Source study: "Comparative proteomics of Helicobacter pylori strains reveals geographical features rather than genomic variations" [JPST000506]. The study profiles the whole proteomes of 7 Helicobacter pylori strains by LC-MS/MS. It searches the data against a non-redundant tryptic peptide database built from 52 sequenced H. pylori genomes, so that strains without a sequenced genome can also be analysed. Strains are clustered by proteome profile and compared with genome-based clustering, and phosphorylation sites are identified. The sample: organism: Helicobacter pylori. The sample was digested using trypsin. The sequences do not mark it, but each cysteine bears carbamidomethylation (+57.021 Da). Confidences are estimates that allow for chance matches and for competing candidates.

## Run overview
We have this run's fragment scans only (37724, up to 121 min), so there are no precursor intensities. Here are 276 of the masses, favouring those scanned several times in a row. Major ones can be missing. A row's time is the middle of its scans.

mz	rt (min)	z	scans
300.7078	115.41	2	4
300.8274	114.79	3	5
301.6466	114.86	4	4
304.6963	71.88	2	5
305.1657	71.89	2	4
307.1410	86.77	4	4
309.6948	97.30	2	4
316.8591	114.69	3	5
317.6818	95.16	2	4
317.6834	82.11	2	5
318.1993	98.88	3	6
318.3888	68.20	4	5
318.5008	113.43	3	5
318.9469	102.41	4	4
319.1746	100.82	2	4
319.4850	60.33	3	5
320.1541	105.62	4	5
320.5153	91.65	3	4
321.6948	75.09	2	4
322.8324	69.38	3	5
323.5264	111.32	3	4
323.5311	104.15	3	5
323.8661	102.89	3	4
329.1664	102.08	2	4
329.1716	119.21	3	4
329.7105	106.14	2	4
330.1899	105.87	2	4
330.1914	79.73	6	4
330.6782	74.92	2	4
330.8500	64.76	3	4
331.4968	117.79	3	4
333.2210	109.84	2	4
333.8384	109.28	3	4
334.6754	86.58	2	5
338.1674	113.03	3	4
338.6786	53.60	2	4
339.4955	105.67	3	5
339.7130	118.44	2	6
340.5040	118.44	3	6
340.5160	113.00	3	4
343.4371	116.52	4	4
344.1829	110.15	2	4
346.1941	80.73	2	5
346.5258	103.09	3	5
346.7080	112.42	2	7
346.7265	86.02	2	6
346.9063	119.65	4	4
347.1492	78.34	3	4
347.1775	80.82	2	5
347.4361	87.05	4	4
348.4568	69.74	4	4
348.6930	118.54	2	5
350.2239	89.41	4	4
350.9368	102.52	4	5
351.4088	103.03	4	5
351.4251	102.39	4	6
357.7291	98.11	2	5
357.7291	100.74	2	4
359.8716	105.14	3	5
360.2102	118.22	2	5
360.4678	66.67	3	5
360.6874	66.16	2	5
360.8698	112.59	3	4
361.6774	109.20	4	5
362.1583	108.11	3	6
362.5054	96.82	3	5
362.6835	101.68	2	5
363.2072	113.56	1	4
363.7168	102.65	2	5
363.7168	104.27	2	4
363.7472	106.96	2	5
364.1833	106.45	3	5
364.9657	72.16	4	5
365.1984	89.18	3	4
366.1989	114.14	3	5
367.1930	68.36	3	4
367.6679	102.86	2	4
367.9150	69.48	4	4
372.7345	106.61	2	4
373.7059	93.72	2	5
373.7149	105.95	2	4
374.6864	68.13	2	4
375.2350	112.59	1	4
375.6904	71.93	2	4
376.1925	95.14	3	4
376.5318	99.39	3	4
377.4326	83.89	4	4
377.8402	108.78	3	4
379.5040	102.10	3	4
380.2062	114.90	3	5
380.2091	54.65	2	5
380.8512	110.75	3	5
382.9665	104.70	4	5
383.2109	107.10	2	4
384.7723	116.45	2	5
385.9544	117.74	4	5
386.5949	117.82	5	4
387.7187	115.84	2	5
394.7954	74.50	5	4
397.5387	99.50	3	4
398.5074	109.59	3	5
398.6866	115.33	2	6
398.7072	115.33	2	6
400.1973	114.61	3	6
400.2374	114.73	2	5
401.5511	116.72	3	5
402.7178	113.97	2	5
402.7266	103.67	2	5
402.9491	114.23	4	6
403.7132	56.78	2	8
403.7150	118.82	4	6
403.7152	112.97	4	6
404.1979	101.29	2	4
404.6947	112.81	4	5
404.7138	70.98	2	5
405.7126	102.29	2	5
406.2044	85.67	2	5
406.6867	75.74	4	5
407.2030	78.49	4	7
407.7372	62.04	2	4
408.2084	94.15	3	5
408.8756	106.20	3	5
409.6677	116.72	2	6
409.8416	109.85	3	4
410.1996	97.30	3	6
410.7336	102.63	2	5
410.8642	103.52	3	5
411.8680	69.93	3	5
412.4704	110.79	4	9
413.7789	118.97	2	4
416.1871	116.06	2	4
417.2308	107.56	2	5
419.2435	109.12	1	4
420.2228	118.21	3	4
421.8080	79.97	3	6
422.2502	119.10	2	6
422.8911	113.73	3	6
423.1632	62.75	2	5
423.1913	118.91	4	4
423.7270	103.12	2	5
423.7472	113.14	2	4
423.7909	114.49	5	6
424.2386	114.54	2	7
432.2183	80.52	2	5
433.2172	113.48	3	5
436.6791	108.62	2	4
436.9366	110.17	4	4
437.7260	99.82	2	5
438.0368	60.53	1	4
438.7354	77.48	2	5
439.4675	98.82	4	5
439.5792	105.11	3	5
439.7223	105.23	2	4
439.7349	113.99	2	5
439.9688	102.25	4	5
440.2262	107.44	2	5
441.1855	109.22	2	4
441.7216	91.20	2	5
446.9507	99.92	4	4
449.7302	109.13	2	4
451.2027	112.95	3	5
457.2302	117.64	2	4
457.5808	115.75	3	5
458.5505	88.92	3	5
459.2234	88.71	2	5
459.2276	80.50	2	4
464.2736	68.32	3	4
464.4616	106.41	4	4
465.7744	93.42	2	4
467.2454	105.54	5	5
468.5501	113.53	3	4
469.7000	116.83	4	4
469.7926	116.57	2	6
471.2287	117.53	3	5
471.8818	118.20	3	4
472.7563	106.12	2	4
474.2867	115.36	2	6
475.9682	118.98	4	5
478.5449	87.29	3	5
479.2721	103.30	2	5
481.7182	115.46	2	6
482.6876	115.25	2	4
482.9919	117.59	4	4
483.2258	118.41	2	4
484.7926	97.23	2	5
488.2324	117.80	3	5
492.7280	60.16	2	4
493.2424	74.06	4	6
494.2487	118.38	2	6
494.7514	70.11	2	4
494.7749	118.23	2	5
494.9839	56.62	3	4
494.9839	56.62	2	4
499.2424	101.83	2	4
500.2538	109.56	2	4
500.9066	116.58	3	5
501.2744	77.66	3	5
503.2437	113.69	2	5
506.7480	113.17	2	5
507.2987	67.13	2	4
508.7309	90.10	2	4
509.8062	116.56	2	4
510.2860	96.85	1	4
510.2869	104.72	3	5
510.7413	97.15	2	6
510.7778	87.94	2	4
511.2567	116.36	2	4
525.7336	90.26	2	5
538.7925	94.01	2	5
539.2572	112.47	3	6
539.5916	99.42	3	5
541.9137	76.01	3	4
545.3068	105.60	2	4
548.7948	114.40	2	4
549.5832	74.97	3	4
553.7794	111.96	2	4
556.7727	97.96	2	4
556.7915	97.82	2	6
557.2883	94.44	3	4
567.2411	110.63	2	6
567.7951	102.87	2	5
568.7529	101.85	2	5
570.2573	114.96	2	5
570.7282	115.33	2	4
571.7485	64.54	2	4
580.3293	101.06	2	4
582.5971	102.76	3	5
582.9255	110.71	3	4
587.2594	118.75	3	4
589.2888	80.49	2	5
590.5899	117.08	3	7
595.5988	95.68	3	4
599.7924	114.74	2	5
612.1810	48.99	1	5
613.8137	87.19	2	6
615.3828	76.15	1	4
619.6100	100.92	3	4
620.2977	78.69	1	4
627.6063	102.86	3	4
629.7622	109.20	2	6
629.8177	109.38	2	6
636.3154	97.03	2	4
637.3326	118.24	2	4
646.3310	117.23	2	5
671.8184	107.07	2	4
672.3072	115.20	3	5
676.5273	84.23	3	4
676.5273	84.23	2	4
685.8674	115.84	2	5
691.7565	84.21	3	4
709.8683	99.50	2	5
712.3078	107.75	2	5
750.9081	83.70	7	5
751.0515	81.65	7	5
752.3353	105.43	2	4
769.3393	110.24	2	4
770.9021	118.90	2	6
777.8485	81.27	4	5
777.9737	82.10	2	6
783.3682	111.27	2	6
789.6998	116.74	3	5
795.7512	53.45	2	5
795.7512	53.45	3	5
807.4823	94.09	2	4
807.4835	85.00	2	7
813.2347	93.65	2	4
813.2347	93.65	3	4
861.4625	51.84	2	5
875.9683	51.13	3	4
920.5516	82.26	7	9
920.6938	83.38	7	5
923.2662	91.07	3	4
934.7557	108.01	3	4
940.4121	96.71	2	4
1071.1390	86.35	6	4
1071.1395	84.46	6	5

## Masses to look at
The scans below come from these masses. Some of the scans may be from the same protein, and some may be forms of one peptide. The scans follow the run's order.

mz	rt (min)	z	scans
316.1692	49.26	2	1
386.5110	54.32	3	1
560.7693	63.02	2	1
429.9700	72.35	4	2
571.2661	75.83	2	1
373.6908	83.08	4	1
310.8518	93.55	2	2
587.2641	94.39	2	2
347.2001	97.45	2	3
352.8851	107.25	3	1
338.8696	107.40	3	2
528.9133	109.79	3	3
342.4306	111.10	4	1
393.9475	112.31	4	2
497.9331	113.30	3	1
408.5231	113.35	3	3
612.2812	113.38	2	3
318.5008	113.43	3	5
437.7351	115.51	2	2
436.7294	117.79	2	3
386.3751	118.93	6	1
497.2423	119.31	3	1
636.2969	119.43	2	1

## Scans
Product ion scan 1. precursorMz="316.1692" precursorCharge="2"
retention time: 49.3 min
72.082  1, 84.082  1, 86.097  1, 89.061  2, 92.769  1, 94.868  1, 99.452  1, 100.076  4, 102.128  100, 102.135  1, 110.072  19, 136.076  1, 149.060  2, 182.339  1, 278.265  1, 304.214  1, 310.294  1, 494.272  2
Marked peaks: nothing assigned
Proposed peptides: unknown

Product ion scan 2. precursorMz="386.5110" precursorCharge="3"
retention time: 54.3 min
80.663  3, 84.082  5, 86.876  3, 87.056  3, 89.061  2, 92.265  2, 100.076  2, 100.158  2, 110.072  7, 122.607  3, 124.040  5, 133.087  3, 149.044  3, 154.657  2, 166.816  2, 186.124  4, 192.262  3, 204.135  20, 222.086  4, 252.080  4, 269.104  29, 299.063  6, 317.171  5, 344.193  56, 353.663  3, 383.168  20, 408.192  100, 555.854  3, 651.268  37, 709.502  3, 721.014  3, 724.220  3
Marked peaks: 84.082: Imm-K-NH3, 87.056: Imm-N, 110.072: Imm-H, 186.124: y2-H2O, 204.135: y2, 269.104: b2, 344.193: y4-CH4SO, 383.168: int(PGNN), 408.192: y4, 651.268: b6
Proposed peptides:
1) MHPGNNVGM[Oxidation]GK 0.90

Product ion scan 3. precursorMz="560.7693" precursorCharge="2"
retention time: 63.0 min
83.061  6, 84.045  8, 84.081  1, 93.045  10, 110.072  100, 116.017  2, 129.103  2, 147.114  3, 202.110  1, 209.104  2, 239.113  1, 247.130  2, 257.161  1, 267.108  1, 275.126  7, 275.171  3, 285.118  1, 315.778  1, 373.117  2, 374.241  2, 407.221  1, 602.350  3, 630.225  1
Marked peaks: 84.045: Imm-E-H2O, 84.081: Imm-K-NH3, 129.103: y1-H2O, 147.114: y1, 257.161: y2-H2O, 275.171: y2, 373.117: b3-H2O, 374.241: y3, 602.350: y5, 630.225: b5-H2O
Proposed peptides:
1) ENM[Oxidation]QEVVQK 0.90

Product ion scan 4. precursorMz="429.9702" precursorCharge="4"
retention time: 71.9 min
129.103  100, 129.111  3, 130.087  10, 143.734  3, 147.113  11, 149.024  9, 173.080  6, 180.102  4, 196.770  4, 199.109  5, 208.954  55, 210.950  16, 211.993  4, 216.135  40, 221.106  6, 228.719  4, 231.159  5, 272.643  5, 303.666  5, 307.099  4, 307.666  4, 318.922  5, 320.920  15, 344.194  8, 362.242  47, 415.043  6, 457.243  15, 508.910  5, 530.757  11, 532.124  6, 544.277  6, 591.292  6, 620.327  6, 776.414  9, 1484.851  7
Marked peaks: 129.103: y1-H2O, 130.087: y1-NH3, 147.113: y1, 199.109: b2-NH3, 216.135: b2, 231.159: y4^2, 272.643: b5^2, 344.194: b3, 362.242: y3, 457.243: y8^2, 530.757: y9^2, 544.277: b5, 776.414: y7
Proposed peptides:
1) SKQEALM[Oxidation]HADEVSKK 0.99

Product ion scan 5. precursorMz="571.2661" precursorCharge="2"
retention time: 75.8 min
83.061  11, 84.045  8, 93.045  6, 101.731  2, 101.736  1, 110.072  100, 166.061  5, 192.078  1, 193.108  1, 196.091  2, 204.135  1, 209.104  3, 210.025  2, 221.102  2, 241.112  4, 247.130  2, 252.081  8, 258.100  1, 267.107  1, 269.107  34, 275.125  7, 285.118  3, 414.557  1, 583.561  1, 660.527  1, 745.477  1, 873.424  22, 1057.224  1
Marked peaks: 110.072: Imm-H, 204.135: y2, 241.112: a2, 269.107: b2, 873.424: y9
Proposed peptides:
1) MHPGNNVGMGK 0.60

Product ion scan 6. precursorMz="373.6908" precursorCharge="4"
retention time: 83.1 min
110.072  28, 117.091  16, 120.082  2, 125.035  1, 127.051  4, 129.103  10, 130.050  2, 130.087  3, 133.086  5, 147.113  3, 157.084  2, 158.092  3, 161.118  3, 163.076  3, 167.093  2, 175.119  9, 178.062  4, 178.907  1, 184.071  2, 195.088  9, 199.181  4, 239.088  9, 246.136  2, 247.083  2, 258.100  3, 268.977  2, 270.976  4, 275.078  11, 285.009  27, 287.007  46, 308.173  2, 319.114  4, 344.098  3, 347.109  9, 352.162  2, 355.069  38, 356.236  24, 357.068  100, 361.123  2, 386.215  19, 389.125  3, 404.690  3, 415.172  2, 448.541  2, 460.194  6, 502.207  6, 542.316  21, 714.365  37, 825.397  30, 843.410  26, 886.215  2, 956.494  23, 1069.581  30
Marked peaks: 110.072: Imm-H, 158.092: y1-NH3, 175.119: y1, 308.173: int(GHL), 386.215: y3, 542.316: y4, 714.365: y6, 825.397: y7-H2O, 843.410: y7, 956.494: y8, 1069.581: y9
Proposed peptides:
1) NNGHLIEGDRPNR 0.98

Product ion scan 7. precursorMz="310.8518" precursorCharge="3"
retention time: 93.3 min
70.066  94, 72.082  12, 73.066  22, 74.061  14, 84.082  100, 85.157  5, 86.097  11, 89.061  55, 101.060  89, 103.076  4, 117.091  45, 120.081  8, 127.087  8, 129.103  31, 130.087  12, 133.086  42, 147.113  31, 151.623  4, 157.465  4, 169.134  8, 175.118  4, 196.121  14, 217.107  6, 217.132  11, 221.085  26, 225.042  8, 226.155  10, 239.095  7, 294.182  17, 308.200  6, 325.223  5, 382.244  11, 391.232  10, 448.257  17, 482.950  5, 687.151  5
Marked peaks: 70.066: Imm-P, 72.082: Imm-V, 74.061: y1^2, 84.082: Imm-K-NH3, 120.081: Imm-F, 129.103: y1-H2O, 130.087: y1-NH3, 147.113: y1, 196.121: y3^2, 226.155: b2, 294.182: y2, 308.200: b3-NH3, 325.223: b3, 382.244: b4, 391.232: y3, 448.257: y4
Proposed peptides:
1) KPVGTGPFK 0.95

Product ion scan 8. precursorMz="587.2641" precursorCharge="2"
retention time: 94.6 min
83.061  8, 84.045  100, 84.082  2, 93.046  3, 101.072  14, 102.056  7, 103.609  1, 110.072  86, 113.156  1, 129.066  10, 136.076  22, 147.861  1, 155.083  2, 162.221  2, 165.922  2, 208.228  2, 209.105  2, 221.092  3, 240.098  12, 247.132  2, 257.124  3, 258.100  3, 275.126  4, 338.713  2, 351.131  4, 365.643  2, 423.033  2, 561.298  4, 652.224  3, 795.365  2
Marked peaks: 84.045: Imm-E-H2O, 102.056: Imm-E, 136.076: Imm-Y, 221.092: b2, 561.298: y5, 795.365: y7
Proposed peptides:
1) YGGTSM[Oxidation]GSIER 0.90

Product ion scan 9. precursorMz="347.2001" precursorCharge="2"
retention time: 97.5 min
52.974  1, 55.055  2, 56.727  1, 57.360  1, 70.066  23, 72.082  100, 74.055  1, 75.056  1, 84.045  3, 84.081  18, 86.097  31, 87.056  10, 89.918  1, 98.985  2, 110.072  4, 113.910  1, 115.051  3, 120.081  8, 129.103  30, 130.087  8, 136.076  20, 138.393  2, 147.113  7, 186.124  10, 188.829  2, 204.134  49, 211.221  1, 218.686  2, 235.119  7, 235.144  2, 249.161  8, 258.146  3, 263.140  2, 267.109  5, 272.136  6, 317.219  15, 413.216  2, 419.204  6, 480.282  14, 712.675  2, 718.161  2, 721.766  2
Marked peaks: 72.082: Imm-V, 84.081: Imm-K-NH3, 86.097: Imm-L/I, 87.056: a2, 115.051: b2, 129.103: y1-H2O, 130.087: y1-NH3, 136.076: Imm-Y, 147.113: y1, 186.124: a3, 204.134: y2, 235.144: int(VY-CO), 263.140: int(VY), 317.219: y3, 480.282: y4
Proposed peptides:
1) GGVYIGK 0.85

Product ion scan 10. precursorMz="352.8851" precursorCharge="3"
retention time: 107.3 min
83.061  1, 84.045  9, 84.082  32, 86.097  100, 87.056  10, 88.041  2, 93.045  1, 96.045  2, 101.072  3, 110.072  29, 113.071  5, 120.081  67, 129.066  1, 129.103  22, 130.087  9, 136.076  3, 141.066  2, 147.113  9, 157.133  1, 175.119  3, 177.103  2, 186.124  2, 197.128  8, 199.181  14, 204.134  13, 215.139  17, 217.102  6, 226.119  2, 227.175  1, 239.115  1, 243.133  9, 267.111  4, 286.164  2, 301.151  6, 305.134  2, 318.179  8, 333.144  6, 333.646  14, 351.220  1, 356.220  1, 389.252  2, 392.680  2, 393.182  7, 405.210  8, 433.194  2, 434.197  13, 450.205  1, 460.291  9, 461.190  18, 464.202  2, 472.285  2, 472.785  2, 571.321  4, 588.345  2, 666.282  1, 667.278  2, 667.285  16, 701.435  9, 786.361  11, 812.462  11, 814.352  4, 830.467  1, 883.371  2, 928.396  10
Marked peaks: 84.045: Imm-E-H2O, 84.082: Imm-K-NH3, 86.097: Imm-L/I, 87.056: Imm-N, 101.072: Imm-Q, 129.103: y1-H2O, 130.087: y1-NH3, 147.113: y1, 199.181: a2, 227.175: b2, 286.164: y5-NH3^2, 351.220: y6^2, 356.220: b3, 389.252: y3, 460.291: y4, 472.285: y8^2, 571.321: y5-NH3, 588.345: y5, 701.435: y6, 812.462: y7-H2O, 830.467: y7
Proposed peptides:
1) IIELQANKK 0.99

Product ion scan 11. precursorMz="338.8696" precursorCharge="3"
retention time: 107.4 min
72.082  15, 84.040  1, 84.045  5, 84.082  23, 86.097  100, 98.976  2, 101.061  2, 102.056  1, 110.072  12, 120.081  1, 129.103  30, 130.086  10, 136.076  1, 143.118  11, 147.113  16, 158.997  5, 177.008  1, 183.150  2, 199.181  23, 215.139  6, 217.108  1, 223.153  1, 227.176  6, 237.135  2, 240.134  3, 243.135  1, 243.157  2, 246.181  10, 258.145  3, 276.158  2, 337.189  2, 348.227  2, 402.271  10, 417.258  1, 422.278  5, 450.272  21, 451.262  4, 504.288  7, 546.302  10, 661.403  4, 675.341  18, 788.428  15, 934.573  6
Marked peaks: 84.045: Imm-E-H2O, 84.082: Imm-K-NH3, 86.097: Imm-L/I, 102.056: Imm-E, 129.103: y1-H2O, 130.086: y1-NH3, 147.113: y1, 199.181: a2, 215.139: int(LE-CO), 227.176: b2, 243.135: int(LE), 417.258: y3, 451.262: y7^2, 546.302: y4, 675.341: y5, 788.428: y6
Proposed peptides:
1) ILLEENRK 0.98

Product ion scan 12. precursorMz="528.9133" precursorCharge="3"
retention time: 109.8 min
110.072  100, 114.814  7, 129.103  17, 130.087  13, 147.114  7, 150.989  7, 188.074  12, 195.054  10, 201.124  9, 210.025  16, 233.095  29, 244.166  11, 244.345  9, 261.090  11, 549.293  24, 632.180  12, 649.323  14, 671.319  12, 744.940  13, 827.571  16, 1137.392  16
Marked peaks: nothing assigned
Proposed peptides: not identified

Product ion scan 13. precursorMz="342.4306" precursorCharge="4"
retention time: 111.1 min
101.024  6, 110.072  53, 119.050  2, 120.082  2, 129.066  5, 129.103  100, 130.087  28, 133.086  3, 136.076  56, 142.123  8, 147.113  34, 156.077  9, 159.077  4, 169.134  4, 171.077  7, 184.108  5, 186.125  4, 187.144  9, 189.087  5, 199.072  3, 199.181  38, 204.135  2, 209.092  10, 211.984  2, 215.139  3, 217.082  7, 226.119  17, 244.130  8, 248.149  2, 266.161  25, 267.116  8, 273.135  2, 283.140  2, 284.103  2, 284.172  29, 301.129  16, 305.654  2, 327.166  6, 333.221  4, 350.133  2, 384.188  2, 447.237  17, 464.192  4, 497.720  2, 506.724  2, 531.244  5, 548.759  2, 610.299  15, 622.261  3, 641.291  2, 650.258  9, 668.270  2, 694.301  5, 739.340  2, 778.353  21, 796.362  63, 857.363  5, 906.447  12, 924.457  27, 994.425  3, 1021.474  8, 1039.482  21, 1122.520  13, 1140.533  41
Marked peaks: 110.072: Imm-H, 129.103: y1-H2O, 130.087: y1-NH3, 136.076: Imm-Y, 147.113: y1, 186.125: int(KG), 187.144: int(IT-CO), 189.087: int(TD-CO), 199.072: int(TD-H2O), 199.181: a2, 215.139: int(IT), 217.082: int(TD), 244.130: int(DK), 266.161: y2-H2O, 273.135: int(YH-CO), 284.172: y2, 301.129: int(YH), 305.654: y4^2, 350.133: int(GEY), 447.237: y3, 464.192: int(YYH), 610.299: y4, 739.340: y5, 778.353: y6-H2O, 796.362: y6, 906.447: y7-H2O, 924.457: y7, 1021.474: y8-H2O, 1039.482: y8, 1122.520: y9-H2O, 1140.533: y9
Proposed peptides:
1) IITDKGEYYHK 0.99

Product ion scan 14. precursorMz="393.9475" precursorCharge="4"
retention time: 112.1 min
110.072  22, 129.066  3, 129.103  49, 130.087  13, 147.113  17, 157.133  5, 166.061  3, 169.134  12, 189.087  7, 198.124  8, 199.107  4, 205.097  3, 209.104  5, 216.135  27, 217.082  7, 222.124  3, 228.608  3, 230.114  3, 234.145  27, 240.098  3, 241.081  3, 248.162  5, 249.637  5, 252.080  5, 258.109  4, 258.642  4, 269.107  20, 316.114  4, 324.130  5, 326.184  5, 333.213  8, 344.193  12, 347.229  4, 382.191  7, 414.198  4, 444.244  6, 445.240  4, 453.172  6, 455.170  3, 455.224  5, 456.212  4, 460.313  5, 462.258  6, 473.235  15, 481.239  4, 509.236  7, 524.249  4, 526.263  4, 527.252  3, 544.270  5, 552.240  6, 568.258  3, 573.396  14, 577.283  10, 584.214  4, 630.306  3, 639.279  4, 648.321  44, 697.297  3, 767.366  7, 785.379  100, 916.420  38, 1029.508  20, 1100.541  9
Relative to scan 4, the neutral mass is about 144.09 Da lighter. Shared peaks include scan 4's b2, b3, b5 and y1.
Marked peaks: 110.072: Imm-H, 129.103: y1-H2O, 130.087: y1-NH3, 147.113: y1, 198.124: b2-H2O, 199.107: b2-NH3, 209.104: int(HA), 216.135: b2, 228.608: b4-NH3^2, 230.114: int(QE-CO), 234.145: y2, 240.098: int(QE-H2O), 258.109: int(QE), 269.107: int(MH), 316.114: int(ADE), 324.130: int(HAD), 326.184: b3-H2O, 333.213: y3, 344.193: b3, 382.191: int(LMH), 444.244: y4-H2O, 445.240: a4, 453.172: int(HADE), 455.170: int(MHAD), 455.224: b4-H2O, 456.212: b4-NH3, 462.258: y4, 473.235: b4, 526.263: b5-H2O, 527.252: b5-NH3, 544.270: b5, 577.283: y5, 630.306: y6-H2O, 648.321: y6, 767.366: y7-H2O, 785.379: y7, 916.420: y8, 1029.508: y9, 1100.541: y10
Proposed peptides:
1) SKQEALMHADEVSK 0.99

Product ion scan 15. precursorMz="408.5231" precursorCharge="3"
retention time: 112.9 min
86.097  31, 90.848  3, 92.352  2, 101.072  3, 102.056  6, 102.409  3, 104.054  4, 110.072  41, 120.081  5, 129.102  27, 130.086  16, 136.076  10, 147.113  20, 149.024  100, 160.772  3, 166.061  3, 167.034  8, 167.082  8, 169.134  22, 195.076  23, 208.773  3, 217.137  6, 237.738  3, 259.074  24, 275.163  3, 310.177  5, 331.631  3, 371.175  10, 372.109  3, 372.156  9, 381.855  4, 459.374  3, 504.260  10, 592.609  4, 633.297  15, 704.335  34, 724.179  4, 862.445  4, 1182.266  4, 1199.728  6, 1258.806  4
Marked peaks: 86.097: Imm-L/I, 101.072: a1, 102.056: Imm-E, 104.054: Imm-M, 110.072: Imm-H, 129.102: y1-H2O, 130.086: y1-NH3, 136.076: Imm-Y, 147.113: y1, 259.074: b2-NH3, 310.177: y2, 371.175: b3-H2O, 372.156: b3-NH3, 504.260: y4, 633.297: y5, 704.335: y6
Proposed peptides:
1) QM[Oxidation]LMAEGHYK 0.99

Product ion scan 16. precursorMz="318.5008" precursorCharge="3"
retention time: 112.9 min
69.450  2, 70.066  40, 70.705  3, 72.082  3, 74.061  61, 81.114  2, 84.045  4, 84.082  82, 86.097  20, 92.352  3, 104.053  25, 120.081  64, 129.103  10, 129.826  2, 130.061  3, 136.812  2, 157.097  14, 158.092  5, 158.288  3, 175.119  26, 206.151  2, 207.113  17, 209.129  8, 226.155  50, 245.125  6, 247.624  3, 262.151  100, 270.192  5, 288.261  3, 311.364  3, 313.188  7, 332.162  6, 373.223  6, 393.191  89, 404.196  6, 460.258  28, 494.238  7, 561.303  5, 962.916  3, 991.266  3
Marked peaks: 70.066: Imm-P, 74.061: Imm-T, 84.082: Imm-K-NH3, 104.053: Imm-M, 120.081: Imm-F, 157.097: b3^2, 158.092: y1-NH3, 175.119: y1, 209.129: b2-NH3, 226.155: b2, 245.125: y2-NH3, 247.624: y4^2, 262.151: y2, 313.188: b3, 332.162: int(PSF), 393.191: y3, 404.196: y7-H2O^2, 460.258: b4, 494.238: y4, 561.303: b5
Proposed peptides:
1) KPSFTMSR 0.99

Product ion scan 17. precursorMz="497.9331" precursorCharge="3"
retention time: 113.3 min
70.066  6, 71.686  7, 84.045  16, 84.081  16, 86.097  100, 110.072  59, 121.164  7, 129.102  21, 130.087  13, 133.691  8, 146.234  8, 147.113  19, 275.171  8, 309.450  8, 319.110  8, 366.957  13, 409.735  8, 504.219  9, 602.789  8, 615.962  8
Marked peaks: nothing assigned
Proposed peptides: not identified

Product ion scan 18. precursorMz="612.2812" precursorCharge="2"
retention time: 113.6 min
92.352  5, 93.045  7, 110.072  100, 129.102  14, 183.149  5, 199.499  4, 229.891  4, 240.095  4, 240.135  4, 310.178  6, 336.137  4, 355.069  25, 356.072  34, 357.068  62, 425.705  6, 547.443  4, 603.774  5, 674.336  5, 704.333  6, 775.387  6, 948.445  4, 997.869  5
Marked peaks: 110.072: Imm-H, 129.102: y1-H2O, 310.178: y2, 603.774: prec-NH3^2, 704.333: y6
Proposed peptides:
1) QMLM[Oxidation]AEGHYK 0.35
2) QM[Oxidation]LMAEGHYK 0.25
Same sequence; the site is what is uncertain.

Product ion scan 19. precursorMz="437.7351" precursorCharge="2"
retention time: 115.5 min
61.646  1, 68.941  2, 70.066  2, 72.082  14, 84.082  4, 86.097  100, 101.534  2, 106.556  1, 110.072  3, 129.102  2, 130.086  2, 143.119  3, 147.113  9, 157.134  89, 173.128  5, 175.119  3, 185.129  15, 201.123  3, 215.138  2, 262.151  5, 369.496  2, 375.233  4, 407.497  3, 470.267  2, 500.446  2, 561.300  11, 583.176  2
Marked peaks: 86.097: Imm-L/I, 157.134: a2, 173.128: int(LS-CO), 175.119: y1, 185.129: b2, 201.123: int(LS), 262.151: y2, 375.233: y3, 561.300: y5
Proposed peptides:
1) AIEGELSR 0.70

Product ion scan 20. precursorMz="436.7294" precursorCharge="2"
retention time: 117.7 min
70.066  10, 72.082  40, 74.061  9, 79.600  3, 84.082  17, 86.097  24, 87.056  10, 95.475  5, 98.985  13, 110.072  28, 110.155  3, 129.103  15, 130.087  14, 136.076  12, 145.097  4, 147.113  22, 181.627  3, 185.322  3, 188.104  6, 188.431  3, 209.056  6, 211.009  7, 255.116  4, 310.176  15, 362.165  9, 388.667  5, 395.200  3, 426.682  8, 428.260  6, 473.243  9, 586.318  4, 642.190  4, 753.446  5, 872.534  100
Marked peaks: 74.061: Imm-T, 84.082: Imm-K-NH3, 86.097: Imm-L/I, 87.056: a1, 129.103: y1-H2O, 130.087: y1-NH3, 136.076: Imm-Y, 147.113: y1, 188.104: a2, 310.176: y2, 473.243: y3, 586.318: y4
Proposed peptides:
1) NTAIYYK 0.95

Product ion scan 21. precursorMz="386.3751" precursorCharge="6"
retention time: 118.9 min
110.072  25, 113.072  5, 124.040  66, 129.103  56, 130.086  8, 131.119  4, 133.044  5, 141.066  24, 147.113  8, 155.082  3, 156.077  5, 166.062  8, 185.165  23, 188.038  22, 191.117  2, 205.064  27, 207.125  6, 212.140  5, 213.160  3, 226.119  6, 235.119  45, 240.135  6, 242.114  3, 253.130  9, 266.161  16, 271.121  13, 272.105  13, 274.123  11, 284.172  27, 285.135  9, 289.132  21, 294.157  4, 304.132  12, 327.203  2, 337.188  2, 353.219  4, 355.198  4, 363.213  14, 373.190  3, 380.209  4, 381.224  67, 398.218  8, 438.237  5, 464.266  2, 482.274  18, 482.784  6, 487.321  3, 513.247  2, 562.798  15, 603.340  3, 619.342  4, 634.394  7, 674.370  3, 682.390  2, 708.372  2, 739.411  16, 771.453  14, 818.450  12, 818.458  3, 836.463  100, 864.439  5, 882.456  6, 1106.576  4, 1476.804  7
Marked peaks: 110.072: Imm-H, 129.103: y1-H2O, 130.086: y1-NH3, 133.044: Imm-C(cam), 147.113: y1, 155.082: int(PG), 185.165: int(VL-CO), 191.117: y3^2, 205.064: int(GM[Oxidation]), 213.160: int(VL), 235.119: b4-NH3^2, 240.135: b2-H2O, 242.114: int(PGS), 266.161: y2-H2O, 274.123: int(LC), 284.172: y2, 289.132: int(CK), 304.132: int(GM[Oxidation]V), 355.198: int(PGSI), 363.213: y3-H2O, 373.190: int(VLC), 381.224: y3, 464.266: y4-H2O, 482.274: y4, 482.784: y9^2, 562.798: y10^2, 619.342: y11^2, 682.390: y6, 739.411: y7, 818.450: y8-H2O, 836.463: y8, 1106.576: y10-H2O, 1476.804: y14-CH4SO
Proposed peptides:
1) KEEVERGM[Oxidation]VLCKPGSITPHK selected as M+2 0.90

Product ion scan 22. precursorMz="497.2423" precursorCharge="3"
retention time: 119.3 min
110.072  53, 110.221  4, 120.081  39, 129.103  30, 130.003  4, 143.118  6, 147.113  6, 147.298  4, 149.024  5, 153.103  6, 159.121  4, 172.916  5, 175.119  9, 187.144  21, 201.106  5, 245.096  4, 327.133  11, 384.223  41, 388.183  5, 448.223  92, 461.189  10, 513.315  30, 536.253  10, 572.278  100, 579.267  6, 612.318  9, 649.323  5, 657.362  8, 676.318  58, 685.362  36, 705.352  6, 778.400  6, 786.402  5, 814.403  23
Marked peaks: 129.103: y1-H2O, 147.113: y1, 245.096: int(PM[Oxidation]), 384.223: y4-CH4SO, 448.223: y4, 572.278: b5, 579.267: y5, 612.318: y6-CH4SO, 676.318: y6, 685.362: b6, 814.403: b7
Proposed peptides:
1) ARESQLEPMPM[Oxidation]GK 0.98

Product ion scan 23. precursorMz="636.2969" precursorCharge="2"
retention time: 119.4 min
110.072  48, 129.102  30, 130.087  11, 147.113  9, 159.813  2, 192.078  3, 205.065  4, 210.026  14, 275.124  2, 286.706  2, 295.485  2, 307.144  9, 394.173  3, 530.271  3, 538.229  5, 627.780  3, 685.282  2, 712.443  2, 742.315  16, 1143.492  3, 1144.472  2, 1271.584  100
Marked peaks: 129.102: y1-H2O, 130.087: y1-NH3, 147.113: y1, 307.144: y2, 394.173: y3, 530.271: b5, 538.229: y5, 627.780: prec-NH3^2, 742.315: y7, 1143.492: y11, 1271.584: prec
Proposed peptides:
1) KGCALGFSGSCK 0.99

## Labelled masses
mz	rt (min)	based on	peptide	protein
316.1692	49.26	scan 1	unknown	-
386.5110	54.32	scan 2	MHPGNNVGM[Oxidation]GK	rpmA
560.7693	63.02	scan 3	ENM[Oxidation]QEVVQK	rocF
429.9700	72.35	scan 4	SKQEALM[Oxidation]HADEVSKK	SPOR domain-containing protein (A0A7K1NY59)
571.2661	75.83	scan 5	MHPGNNVGMGK (uncertain)	rpmA, if the peptide is right
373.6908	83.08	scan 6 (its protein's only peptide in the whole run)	NNGHLIEGDRPNR	lepB (rests on one peptide)
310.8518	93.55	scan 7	KPVGTGPFK	Peptide ABC transporter substrate-binding protein (A0A1A9H982)
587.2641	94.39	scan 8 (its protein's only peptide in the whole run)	YGGTSM[Oxidation]GSIER	lysC (rests on one peptide)
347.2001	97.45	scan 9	GGVYIGK	a variant or close relative of eno
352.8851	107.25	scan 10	IIELQANKK	fabZ
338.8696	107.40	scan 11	ILLEENRK	Uncharacterized protein (A0A1A9H822)
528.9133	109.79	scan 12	unknown	-
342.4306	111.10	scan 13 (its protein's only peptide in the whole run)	IITDKGEYYHK	Uncharacterized protein (A0A7K1NY78) (rests on one peptide)
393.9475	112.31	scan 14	SKQEALMHADEVSK	SPOR domain-containing protein (A0A7K1NY59)
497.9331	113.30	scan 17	unknown	-
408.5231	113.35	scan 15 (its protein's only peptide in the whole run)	QM[Oxidation]LMAEGHYK	SurA protein (A0A4Y4XKU2) (rests on one peptide)
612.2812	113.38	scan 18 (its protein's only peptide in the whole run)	QMLM[Oxidation]AEGHYK (only a guess)	SurA protein (A0A4Y4XKU2), if the peptide is right (rests on one peptide)
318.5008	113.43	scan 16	KPSFTMSR	rocF
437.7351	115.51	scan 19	AIEGELSR (uncertain)	Flagellar M-ring protein (A0A518YFZ4), if the peptide is right
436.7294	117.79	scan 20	NTAIYYK	bipA
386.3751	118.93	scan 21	KEEVERGM[Oxidation]VLCKPGSITPHK selected as M+2	tuf
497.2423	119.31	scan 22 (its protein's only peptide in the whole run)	ARESQLEPMPM[Oxidation]GK	Cytochrome-c peroxidase (A0A438XQ41) (rests on one peptide)
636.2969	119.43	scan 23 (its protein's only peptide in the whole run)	KGCALGFSGSCK	Beta-lactamase (A0A1A9HA53) (rests on one peptide)

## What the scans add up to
- Scans 3 and 16: 2 peptides of Arginase (rocF, A0A7K1NZK5). These scans cover residues 210-218 and 315-322 of its 322 residues.
- Scans 4 and 14: 2 peptides of SPOR domain-containing protein (F7218_00255, A0A7K1NY59). These scans cover residues 245-259 of its 269 residues.